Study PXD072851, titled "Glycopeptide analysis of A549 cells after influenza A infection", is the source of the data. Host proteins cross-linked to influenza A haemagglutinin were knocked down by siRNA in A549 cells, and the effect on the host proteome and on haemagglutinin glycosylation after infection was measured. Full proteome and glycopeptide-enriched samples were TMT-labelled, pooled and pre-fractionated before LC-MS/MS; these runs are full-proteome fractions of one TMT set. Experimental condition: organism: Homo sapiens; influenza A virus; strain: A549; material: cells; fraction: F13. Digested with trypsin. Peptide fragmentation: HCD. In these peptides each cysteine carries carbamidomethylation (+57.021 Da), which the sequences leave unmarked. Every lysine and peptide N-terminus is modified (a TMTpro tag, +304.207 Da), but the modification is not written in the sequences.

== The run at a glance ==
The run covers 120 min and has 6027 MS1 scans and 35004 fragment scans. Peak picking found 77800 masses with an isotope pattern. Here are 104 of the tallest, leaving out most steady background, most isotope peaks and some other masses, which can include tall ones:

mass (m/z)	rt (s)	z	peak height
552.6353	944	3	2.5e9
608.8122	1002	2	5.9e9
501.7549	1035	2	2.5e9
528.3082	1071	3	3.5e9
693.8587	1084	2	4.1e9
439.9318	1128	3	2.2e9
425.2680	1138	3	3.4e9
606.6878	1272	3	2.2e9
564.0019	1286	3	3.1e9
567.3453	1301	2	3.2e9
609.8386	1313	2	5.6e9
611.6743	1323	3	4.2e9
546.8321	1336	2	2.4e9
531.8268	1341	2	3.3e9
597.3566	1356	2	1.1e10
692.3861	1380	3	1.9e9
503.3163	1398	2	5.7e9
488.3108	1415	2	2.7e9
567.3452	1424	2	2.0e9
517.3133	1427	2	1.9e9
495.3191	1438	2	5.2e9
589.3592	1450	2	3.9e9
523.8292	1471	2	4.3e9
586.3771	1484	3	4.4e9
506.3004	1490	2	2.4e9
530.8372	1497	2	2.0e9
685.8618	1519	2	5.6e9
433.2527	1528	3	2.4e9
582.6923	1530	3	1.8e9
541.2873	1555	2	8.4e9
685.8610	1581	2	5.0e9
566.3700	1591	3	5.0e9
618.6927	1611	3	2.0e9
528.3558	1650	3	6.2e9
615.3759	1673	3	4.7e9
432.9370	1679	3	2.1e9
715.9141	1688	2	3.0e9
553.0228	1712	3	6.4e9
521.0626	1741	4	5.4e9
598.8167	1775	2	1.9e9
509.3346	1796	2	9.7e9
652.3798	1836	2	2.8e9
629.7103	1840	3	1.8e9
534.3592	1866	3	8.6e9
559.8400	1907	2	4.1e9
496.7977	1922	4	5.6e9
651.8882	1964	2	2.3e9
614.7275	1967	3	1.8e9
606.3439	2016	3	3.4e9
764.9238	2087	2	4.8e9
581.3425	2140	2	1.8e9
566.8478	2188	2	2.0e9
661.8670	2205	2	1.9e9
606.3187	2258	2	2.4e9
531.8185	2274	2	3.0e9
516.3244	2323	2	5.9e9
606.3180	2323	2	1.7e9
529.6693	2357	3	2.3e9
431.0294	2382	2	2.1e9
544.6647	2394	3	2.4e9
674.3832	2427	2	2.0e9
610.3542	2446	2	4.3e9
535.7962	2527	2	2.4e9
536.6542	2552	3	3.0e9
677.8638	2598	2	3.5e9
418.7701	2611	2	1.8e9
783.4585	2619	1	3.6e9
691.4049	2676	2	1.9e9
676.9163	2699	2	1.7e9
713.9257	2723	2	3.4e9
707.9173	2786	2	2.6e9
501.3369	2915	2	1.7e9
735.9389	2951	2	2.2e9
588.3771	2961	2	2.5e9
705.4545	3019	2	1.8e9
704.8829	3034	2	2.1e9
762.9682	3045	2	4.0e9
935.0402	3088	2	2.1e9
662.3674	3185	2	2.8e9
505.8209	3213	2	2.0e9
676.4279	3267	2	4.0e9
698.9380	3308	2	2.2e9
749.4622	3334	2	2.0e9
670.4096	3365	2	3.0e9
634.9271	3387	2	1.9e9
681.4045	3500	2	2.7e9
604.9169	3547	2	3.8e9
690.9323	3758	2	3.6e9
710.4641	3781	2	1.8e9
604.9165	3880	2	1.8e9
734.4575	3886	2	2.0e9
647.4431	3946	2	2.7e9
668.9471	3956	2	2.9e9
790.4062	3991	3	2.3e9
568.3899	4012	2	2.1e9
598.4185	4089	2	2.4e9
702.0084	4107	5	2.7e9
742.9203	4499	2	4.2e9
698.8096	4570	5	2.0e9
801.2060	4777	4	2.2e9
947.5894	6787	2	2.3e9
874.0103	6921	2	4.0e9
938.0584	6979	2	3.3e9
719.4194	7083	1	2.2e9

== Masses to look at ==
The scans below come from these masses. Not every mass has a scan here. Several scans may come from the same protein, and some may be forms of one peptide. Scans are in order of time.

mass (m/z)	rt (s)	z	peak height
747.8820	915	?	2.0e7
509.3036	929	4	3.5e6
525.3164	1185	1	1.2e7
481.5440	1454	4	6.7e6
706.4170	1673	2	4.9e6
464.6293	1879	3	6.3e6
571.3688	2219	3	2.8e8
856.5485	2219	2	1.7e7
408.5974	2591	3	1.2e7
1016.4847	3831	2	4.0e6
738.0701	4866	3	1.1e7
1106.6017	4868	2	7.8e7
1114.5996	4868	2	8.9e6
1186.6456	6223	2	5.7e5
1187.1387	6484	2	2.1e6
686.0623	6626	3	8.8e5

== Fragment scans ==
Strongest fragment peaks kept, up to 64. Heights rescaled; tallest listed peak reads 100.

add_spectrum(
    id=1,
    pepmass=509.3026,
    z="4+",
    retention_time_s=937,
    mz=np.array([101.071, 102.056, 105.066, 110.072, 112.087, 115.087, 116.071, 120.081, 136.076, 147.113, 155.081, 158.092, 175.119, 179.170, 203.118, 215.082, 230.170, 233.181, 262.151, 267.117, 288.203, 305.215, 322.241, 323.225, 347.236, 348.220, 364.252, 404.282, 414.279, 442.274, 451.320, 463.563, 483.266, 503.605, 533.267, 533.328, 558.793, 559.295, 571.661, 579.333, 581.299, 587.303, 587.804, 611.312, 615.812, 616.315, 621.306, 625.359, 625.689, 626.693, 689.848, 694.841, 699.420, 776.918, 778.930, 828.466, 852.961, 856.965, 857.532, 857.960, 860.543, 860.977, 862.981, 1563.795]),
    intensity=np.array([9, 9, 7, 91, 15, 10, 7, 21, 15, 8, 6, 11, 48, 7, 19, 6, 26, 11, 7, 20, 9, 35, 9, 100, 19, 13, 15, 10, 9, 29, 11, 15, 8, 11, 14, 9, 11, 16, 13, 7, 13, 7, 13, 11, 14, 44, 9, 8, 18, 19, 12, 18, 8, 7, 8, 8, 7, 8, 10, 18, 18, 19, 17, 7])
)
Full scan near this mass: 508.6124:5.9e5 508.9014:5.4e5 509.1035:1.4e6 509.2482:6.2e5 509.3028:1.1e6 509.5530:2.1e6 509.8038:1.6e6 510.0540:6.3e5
Matched peaks: none
First choice: no reliable match

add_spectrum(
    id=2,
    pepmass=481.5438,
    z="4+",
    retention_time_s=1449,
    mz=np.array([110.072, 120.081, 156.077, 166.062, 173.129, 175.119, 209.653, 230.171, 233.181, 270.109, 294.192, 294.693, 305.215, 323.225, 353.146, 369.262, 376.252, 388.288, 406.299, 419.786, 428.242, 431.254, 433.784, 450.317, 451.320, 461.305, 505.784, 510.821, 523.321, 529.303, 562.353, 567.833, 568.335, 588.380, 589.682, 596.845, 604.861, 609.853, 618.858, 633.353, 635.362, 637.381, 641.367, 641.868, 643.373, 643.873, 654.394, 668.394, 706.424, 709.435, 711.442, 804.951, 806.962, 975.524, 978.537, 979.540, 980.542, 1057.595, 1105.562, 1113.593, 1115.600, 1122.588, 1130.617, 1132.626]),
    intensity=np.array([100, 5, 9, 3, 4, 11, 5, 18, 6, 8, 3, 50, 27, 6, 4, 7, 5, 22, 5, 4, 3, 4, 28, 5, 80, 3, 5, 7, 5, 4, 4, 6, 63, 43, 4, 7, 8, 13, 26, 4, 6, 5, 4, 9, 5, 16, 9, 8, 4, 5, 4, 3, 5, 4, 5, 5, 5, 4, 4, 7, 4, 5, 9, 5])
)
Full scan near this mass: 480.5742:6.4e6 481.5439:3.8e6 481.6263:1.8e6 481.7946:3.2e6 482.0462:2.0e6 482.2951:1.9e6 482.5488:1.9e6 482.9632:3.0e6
Matched peaks: y1 +K at 451.32; y2 +H at 588.38; y2(2+) at 294.69; y7 at 1057.60; y7(2+) at 529.30; b1(2+) +K at 369.26; b2(2+) +E at 433.78; b4(2+) +PG at 510.82; b5(2+) +D at 568.34; b6(2+) +T at 618.86; b7(2+) +V at 668.39; b6-18(2+) at 609.85; PGD internal at 270.11; immonium H at 110.07; intact tag at 305.22
First choice: KEPGDTVHK
ID confidence: 0.99
From: p21-activated protein kinase-interacting protein 1 (PAK1IP1, Q9NWT1)

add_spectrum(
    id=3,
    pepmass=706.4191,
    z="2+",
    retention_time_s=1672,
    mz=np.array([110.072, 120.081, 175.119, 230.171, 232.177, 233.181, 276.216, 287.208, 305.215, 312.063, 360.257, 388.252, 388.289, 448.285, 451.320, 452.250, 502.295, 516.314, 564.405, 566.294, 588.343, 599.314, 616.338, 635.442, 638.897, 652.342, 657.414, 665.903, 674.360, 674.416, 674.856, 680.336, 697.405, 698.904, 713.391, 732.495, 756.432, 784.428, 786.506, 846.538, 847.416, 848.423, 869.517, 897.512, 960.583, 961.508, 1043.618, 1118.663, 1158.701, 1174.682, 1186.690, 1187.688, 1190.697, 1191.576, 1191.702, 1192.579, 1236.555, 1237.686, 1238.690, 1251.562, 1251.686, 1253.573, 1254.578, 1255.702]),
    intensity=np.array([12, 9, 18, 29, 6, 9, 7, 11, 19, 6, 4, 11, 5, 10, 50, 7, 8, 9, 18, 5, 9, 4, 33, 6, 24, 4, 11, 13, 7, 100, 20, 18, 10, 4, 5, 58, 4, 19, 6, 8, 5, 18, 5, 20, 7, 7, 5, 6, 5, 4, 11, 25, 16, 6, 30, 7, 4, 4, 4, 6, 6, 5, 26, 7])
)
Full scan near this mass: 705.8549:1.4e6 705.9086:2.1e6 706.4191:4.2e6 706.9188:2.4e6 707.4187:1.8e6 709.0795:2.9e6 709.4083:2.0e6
Matched peaks: y1 +K at 451.32; y2 +I at 564.41; y3 +A at 635.44; y4 +P at 732.50; y5 +N at 846.54; y6 +N at 960.58; b1 +M[+15.9949] at 452.25; b2 +N at 566.29; b3 +N at 680.34; b5 +PA at 848.42; b6 +I at 961.51; b2-64 at 502.30; b3-64 at 616.34; b4-64 at 713.39; b5-64 at 784.43; b6-64 at 897.51; a3 at 652.34; p-64(2+) at 674.42; p-18(2+) at 697.41; intact tag at 305.22
First choice: M[+15.9949]NNPAIK
ID confidence: 0.99
From: Insulin-degrading enzyme (IDE, P14735)

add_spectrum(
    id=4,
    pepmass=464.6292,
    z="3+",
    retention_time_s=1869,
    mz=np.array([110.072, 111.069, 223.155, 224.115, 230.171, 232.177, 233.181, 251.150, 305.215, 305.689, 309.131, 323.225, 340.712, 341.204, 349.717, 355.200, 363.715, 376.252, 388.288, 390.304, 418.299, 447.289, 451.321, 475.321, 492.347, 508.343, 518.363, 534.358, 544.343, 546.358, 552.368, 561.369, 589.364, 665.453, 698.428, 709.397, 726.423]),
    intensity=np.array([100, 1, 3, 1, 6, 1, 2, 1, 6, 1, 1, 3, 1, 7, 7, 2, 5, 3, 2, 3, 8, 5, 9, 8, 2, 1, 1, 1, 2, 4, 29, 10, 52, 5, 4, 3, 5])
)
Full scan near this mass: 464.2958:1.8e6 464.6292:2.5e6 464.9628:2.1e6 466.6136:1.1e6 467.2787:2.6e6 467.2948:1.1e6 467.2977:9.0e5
Matched peaks: y1 +K at 451.32; y2 +T at 552.37; y3 +I at 665.45; b1 +I at 418.30; b2 +G at 475.32; b3 +N at 589.36; b4 +H at 726.42; b4(2+) at 363.72; y2-18 at 534.36; b4-17 at 709.40; b4-17(2+) at 355.20; a1 at 390.30; a3 at 561.37; a4 at 698.43; HI-28 internal at 223.16; HI internal at 251.15; GNH internal at 309.13; immonium H at 110.07; intact tag at 305.22
First choice: IGNHITK with an M+1 precursor
ID confidence: 0.99
From: Insulin-degrading enzyme (IDE, P14735)

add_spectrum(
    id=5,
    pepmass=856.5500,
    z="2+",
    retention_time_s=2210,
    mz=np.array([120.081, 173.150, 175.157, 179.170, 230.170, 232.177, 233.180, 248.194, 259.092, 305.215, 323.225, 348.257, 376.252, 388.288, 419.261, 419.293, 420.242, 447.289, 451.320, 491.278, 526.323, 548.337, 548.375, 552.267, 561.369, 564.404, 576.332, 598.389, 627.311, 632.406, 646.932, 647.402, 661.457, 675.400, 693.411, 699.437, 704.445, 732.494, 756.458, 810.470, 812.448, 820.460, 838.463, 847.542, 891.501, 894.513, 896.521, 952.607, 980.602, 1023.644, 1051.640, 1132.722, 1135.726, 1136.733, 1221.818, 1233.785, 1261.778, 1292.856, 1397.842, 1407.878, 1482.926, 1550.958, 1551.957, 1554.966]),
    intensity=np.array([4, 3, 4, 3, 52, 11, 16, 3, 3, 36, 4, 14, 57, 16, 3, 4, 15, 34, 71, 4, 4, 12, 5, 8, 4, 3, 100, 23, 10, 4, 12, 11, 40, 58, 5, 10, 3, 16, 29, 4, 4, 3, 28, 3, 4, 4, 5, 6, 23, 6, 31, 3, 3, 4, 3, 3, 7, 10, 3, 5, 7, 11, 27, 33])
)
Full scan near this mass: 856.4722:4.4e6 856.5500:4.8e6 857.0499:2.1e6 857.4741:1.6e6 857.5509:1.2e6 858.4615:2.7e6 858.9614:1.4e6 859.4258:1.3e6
Matched peaks: y1 +K at 451.32; y2 +L at 564.40; y3 +P at 661.46; y4 +A at 732.49; y6 +GK at 1221.82; y7 +A at 1292.86; y7(2+) at 646.93; b1 +D at 420.24; b2 +A at 491.28; b4 +GK at 980.60; b5 +A at 1051.64; b5(2+) at 526.32; b7 +PL at 1261.78; a4 at 952.61; a5 at 1023.64; a7 at 1233.79; p-18(2+) at 847.54; AGK internal at 561.37; AGKA internal at 632.41; intact tag at 305.22
First choice: DAGKAPLK
ID confidence: 0.99
From: Filamin-B (FLNB, O75369)

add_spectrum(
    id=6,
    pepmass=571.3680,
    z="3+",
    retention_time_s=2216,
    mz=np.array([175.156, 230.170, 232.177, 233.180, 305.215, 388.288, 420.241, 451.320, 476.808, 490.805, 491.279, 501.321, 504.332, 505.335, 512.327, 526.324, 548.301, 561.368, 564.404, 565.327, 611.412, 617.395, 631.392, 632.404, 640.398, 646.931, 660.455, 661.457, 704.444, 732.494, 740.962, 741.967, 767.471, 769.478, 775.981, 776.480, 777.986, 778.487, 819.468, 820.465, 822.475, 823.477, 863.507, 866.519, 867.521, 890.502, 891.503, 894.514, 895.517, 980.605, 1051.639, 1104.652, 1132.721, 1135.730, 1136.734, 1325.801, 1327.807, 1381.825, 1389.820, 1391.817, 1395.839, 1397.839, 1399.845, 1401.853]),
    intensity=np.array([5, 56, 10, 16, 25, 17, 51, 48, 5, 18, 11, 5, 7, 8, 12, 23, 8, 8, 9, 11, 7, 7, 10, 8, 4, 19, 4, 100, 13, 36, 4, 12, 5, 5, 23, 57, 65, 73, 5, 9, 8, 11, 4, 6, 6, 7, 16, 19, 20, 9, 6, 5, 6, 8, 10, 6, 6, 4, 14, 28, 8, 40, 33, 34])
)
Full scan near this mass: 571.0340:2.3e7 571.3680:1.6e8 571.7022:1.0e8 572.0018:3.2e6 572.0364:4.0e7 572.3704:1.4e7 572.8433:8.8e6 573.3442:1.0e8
Same neutral mass as scan 5, in a different charge state and at about the same time. The peaks in common include scan 5's b4, b5, b5(2+), y1, y2, y3, y4 and y7(2+).
Matched peaks: y1 +K at 451.32; y2 +L at 564.40; y3 +P at 661.46; y4 +A at 732.49; y6(2+) +GK at 611.41; y7(2+) +A at 646.93; b1 +D at 420.24; b2 +A at 491.28; b3 +G at 548.30; b4 +K at 980.61; b4(2+) at 490.81; b5 +A at 1051.64; b5(2+) at 526.32; b7(2+) +PL at 631.39; AGK internal at 561.37; AGKA internal at 632.40; intact tag at 305.22
First choice: DAGKAPLK
ID confidence: 0.99
From: Filamin-B (FLNB, O75369)

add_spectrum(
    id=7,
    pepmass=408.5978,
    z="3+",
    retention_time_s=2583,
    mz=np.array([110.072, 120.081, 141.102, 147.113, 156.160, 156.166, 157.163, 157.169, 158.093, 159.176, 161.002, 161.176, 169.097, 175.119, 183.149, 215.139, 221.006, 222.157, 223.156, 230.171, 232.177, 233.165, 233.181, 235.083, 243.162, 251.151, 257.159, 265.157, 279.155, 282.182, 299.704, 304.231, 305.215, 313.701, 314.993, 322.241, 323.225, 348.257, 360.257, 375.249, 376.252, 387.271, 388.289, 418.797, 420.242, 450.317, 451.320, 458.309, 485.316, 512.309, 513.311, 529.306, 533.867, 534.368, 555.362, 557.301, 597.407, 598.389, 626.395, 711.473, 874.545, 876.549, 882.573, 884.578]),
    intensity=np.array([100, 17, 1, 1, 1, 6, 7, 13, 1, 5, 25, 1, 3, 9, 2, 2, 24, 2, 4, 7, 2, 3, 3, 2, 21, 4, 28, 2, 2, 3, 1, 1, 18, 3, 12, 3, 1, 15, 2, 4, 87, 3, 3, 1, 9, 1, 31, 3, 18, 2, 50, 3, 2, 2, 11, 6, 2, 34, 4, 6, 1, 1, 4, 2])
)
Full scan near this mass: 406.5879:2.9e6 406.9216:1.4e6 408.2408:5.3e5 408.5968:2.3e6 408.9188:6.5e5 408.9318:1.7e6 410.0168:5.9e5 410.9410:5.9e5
Matched peaks: none
First choice: no reliable match

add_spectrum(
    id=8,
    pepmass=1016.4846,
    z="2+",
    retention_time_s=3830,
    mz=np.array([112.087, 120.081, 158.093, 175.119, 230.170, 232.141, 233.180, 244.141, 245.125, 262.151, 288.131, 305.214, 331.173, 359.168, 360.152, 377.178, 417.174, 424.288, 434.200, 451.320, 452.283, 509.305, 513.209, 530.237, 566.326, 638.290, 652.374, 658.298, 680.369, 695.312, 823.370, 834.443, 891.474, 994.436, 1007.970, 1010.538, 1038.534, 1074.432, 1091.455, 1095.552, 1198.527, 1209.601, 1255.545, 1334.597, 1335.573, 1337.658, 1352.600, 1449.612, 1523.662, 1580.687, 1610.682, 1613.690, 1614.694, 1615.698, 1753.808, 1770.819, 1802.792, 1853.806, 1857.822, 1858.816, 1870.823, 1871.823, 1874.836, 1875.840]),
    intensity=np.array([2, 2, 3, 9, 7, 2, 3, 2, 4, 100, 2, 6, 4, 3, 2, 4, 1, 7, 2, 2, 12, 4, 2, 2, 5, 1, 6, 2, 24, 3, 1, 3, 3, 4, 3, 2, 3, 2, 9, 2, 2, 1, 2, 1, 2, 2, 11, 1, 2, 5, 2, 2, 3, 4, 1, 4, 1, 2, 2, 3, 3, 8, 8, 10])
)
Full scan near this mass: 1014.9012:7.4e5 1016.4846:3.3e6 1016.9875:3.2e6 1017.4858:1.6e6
Matched peaks: y1 +R at 175.12; y2 +S at 262.15; y3 +N[+0.9840] at 377.18; y4 +G at 434.20; y6 +GF at 638.29; y7 +G at 695.31; y8 +Q at 823.37; y10 +GN at 994.44; y12 +GF at 1198.53; y13 +G at 1255.55; y14 +P at 1352.60; y16 +GN at 1523.66; y17 +G at 1580.69; b1 +F at 452.28; b2 +G at 509.31; b3 +G at 566.33; b4 +N at 680.37; b6 +PG at 834.44; b8 +GF at 1038.53; b9 +G at 1095.55; b10 +N at 1209.60; b11 +Q at 1337.66; b16 at 1770.82; y1-17 at 158.09; y2-18 at 244.14; y2-17 at 245.13; y3-18 at 359.17; y3-17 at 360.15; y4-17 at 417.17; y14-18 at 1334.60; y14-17 at 1335.57; y15-17 at 1449.61; a1 at 424.29; a4 at 652.37; a8 at 1010.54; p-17(2+) at 1007.97; PGGFGN internal at 530.24; immonium R-17 at 112.09; immonium F at 120.08; intact tag at 305.21
First choice: FGGNPGGFGNQGGFGN[+0.9840]SR
ID confidence: 0.99
From: TAR DNA-binding protein 43 (TARDBP, Q13148)

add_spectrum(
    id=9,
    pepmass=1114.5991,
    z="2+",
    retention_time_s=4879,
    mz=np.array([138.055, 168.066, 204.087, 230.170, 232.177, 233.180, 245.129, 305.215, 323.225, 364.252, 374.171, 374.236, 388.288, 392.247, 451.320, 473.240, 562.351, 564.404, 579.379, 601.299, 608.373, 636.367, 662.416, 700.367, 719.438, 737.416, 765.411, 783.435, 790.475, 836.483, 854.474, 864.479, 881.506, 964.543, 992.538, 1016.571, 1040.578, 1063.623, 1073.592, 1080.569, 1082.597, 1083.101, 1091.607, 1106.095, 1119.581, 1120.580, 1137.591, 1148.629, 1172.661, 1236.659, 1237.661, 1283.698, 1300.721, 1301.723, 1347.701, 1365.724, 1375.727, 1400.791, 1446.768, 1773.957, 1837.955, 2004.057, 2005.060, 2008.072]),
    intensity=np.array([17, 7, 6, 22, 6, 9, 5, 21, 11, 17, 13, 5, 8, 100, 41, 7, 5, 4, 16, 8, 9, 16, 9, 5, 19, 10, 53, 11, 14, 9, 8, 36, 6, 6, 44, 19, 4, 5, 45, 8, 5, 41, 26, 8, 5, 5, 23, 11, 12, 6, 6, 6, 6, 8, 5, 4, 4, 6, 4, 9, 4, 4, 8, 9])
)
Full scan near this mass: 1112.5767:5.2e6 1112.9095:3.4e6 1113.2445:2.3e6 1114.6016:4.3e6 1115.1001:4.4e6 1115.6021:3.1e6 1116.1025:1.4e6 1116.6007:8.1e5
Matched peaks: y1 +K at 451.32; y2 +Q at 579.38; y4 +GM[+15.9949] at 783.44; y5 +A at 854.47; y7 +PE at 1080.57; y8 +G at 1137.59; y9 +V at 1236.66; b1 +S at 392.25; b3 +PF at 636.37; b4 +E at 765.41; b5 +V at 864.48; b6 +Q at 992.54; b7 +V at 1091.61; b8 +G at 1148.63; y2-17 at 562.35; y3-64 at 662.42; y4-64 at 719.44; y5-64 at 790.48; y7-64 at 1016.57; y8-18 at 1119.58; y9-64 at 1172.66; y10-64 at 1300.72; y10-17 at 1347.70; y11-17 at 1446.77; b7-18 at 1073.59; a1 at 364.25; a3 at 608.37; a4 at 737.42; a5 at 836.48; a6 at 964.54; p-64(2+) at 1082.60; p-17(2+) at 1106.10; PF internal at 245.13; PFE internal at 374.17; PFEV internal at 473.24; PFEVQ internal at 601.30; PFEVQV internal at 700.37; intact tag at 305.22; y8-18 isotope at 1120.58; y9 isotope at 1237.66; y10-64 isotope at 1301.72
First choice: SPFEVQVGPEAGM[+15.9949]QK
ID confidence: 0.99
From: Filamin-B (FLNB, O75369)

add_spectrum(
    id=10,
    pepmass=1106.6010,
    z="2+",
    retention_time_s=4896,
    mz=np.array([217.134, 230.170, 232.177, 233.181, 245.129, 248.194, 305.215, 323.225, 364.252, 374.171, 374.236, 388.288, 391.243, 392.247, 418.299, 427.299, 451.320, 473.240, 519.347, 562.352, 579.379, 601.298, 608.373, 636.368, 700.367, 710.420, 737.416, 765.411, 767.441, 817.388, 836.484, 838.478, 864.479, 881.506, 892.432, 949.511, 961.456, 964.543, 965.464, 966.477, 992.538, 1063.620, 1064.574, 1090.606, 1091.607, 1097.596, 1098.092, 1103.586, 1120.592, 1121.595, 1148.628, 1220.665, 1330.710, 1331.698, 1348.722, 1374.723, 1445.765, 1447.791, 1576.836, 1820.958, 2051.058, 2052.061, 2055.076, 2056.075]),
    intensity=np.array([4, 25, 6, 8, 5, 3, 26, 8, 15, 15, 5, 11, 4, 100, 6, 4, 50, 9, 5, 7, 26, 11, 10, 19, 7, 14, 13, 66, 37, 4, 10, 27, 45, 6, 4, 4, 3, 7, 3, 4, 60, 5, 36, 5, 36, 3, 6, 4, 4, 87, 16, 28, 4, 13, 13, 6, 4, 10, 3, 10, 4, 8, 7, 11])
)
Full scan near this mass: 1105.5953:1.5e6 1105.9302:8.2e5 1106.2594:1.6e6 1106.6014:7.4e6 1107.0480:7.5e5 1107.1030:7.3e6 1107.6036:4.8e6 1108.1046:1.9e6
Against scan 9, the neutral mass is about 16.00 Da lighter. Shared peaks include scan 9's b3, b4, b5, b6, b7, b8, y1 and y2. Shifted by that mass: scan 9's y4 to 767.44, y5 to 838.48, y7 to 1064.57, y8 to 1121.60, y9 to 1220.67.
Matched peaks: y1 +K at 451.32; y2 +Q at 579.38; y3 +M at 710.42; y4 +G at 767.44; y5 +A at 838.48; y7 +PE at 1064.57; y8 +G at 1121.60; y9 +V at 1220.67; y10 +Q at 1348.72; y11 +V at 1447.79; y12 +E at 1576.84; y14 +PF at 1820.96; b1 +S at 392.25; b3 +PF at 636.37; b4 +E at 765.41; b5 +V at 864.48; b6 +Q at 992.54; b7 +V at 1091.61; b8 +G at 1148.63; b10 +PE at 1374.72; b11 +A at 1445.77; y2-17 at 562.35; y6-18 at 949.51; y8-18 at 1103.59; y10-18 at 1330.71; y10-17 at 1331.70; a1 at 364.25; a3 at 608.37; a4 at 737.42; a5 at 836.48; a6 at 964.54; p-18(2+) at 1097.60; p-17(2+) at 1098.09; PF-28 internal at 217.13; PF internal at 245.13; PFE internal at 374.17; PFEV internal at 473.24; PFEVQ internal at 601.30; PFEVQV internal at 700.37; intact tag at 305.22
First choice: SPFEVQVGPEAGMQK
ID confidence: 0.99
From: Filamin-B (FLNB, O75369)

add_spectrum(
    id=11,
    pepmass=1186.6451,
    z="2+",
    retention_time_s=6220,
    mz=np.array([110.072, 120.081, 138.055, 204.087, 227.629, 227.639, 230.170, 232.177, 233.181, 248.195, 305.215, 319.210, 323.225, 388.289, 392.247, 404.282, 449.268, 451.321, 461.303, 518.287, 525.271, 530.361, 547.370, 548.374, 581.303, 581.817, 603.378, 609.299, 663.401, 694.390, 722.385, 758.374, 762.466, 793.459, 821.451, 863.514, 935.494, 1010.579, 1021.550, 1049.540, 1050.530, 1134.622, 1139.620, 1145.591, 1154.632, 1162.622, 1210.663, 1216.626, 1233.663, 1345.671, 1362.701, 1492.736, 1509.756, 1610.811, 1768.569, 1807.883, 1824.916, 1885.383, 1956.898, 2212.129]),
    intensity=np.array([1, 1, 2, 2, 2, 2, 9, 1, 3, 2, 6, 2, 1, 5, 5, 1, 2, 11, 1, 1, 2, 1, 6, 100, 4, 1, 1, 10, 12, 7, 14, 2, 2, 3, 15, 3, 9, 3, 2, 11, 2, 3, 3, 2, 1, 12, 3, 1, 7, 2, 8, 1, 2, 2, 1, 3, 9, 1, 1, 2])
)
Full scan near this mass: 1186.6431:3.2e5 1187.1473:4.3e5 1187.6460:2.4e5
Matched peaks: y1 +K at 451.32; y2 +P at 548.37; y3 +D at 663.40; y4 +V at 762.47; y5 +T at 863.51; y6 +F at 1010.58; y7 +E at 1139.62; y8 +A at 1210.66; b1 +S at 392.25; b2 +G at 449.27; b3 +C at 609.30; b4 +I at 722.39; b5 +V at 821.45; b6 +N at 935.49; b7 +N at 1049.54; b8 +L at 1162.62; b9 +A at 1233.66; b10 +E at 1362.70; b12 +FT at 1610.81; b14 +VD at 1824.92; y2-18 at 530.36; b8-17 at 1145.59; b9-17 at 1216.63; b10-17 at 1345.67; b11-17 at 1492.74; b14-17 at 1807.88; a3 at 581.30; a4 at 694.39; a5 at 793.46; a8 at 1134.62; immonium F at 120.08; intact tag at 305.22
First choice: SGCIVNNLAEFTVDPK
ID confidence: 0.99
From: Filamin-B (FLNB, O75369)

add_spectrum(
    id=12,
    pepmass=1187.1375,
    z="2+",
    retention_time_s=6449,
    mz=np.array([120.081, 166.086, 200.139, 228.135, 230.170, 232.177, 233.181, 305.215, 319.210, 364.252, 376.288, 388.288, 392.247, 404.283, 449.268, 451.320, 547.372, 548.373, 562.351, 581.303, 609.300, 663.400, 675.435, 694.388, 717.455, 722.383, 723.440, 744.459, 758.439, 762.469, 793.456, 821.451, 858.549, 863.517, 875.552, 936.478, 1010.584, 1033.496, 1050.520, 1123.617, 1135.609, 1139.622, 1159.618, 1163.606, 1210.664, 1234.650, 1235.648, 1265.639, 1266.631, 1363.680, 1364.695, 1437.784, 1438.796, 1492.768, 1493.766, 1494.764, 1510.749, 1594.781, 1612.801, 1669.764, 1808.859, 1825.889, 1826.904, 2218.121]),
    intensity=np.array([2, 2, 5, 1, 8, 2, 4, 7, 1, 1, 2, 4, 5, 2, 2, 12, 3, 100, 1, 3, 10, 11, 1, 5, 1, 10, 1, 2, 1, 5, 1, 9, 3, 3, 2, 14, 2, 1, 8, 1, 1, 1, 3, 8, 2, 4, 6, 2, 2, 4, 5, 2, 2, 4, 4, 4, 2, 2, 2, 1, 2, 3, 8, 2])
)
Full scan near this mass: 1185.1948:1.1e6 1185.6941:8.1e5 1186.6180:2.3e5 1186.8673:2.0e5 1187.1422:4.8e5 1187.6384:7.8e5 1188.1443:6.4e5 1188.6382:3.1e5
Against scan 11, the neutral mass is about 0.98 Da heavier. Shared peaks include scan 11's y1, y2, y3, y4, y5, y6, y7 and y8. Shifted by that mass: scan 11's b6 to 936.48, b7 to 1050.52, b8 to 1163.61, b9 to 1234.65, b10 to 1363.68.
Matched peaks: y1 +K at 451.32; y2 +P at 548.37; y3 +D at 663.40; y4 +V at 762.47; y5 +T at 863.52; y6 +F at 1010.58; y7 +E at 1139.62; y8 +A at 1210.66; y10 +NL at 1437.78; b1 +S at 392.25; b2 +G at 449.27; b3 +C at 609.30; b4 +I at 722.38; b5 +V at 821.45; b6 +N[+0.9840] at 936.48; b7 +N at 1050.52; b8 +L at 1163.61; b9 +A at 1234.65; b10 +E at 1363.68; b11 +F at 1510.75; b14 +TVD at 1825.89; y4-18 at 744.46; b7-17 at 1033.50; b12-17 at 1594.78; b14-17 at 1808.86; a1 at 364.25; a3 at 581.30; a4 at 694.39; a5 at 793.46; a8 at 1135.61; NL-28 internal at 200.14; NL internal at 228.14; immonium F at 120.08; intact tag at 305.22; b9 isotope at 1235.65; y10 isotope at 1438.80
First choice: SGCIVN[+0.9840]NLAEFTVDPK
ID confidence: 0.99
From: Filamin-B (FLNB, O75369)

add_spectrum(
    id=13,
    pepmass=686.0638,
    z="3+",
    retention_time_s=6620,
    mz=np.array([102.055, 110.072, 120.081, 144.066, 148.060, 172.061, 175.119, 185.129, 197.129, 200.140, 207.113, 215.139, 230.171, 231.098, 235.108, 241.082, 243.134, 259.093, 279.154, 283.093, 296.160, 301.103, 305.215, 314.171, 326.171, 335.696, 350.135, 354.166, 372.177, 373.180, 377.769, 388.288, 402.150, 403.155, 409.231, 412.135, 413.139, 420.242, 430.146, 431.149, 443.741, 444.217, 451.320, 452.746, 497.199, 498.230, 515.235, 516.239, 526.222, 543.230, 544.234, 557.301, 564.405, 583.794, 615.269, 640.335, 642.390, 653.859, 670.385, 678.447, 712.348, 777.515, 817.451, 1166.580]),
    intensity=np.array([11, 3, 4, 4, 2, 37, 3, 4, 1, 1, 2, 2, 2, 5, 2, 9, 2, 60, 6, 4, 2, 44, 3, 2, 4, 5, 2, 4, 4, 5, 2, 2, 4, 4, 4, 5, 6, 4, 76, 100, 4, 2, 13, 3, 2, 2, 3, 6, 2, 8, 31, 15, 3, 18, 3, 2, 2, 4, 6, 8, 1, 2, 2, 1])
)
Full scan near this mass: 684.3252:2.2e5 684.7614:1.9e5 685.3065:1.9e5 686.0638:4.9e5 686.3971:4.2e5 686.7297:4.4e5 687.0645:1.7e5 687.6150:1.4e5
Matched peaks: y1 +K at 451.32; y2 +I at 564.41; y3 +N at 678.45; y4 +V at 777.52; b1 +D at 420.24; b2 +H at 557.30; b2(2+) at 279.15; b3 +I at 670.39; b3(2+) at 335.70; b4 +F at 817.45; b4(2+) at 409.23; b5(2+) +S at 452.75; b7 +FD at 1166.58; b7(2+) at 583.79; b8(2+) +L at 640.34; b5-18(2+) at 443.74; a3 at 642.39; immonium H at 110.07; immonium F at 120.08; intact tag at 305.22
First choice: DHIFSFDLVNIK
ID confidence: 0.99
From: Semaphorin-3A (SEMA3A, Q14563)

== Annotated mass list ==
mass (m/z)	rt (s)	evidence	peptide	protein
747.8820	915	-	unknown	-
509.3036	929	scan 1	unknown	-
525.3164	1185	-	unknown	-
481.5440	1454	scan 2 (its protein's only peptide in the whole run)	KEPGDTVHK	PAK1IP1 (rests on one peptide)
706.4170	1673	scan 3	M[+15.9949]NNPAIK	IDE
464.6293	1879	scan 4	IGNHITK with an M+1 precursor	IDE
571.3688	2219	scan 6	DAGKAPLK	FLNB
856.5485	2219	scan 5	DAGKAPLK	FLNB
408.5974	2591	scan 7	unknown	-
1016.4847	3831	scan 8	FGGNPGGFGNQGGFGN[+0.9840]SR	TARDBP
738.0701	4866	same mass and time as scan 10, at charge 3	SPFEVQVGPEAGMQK	FLNB
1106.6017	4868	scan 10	SPFEVQVGPEAGMQK	FLNB
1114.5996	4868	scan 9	SPFEVQVGPEAGM[+15.9949]QK	FLNB
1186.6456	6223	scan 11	SGCIVNNLAEFTVDPK	FLNB
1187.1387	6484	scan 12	SGCIVN[+0.9840]NLAEFTVDPK	FLNB
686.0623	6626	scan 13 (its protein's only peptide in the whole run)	DHIFSFDLVNIK	SEMA3A (rests on one peptide)

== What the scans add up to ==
- Scans 3 and 4: 2 peptides of Insulin-degrading enzyme (IDE, P14735). These scans cover residues 42-48 and 50-56 of its 1019 residues.
- Scans 5, 6, 9, 10, 11 and 12: 3 peptides of Filamin-B (FLNB, O75369). These scans cover residues 537-551 and 658-681 of its 2602 residues.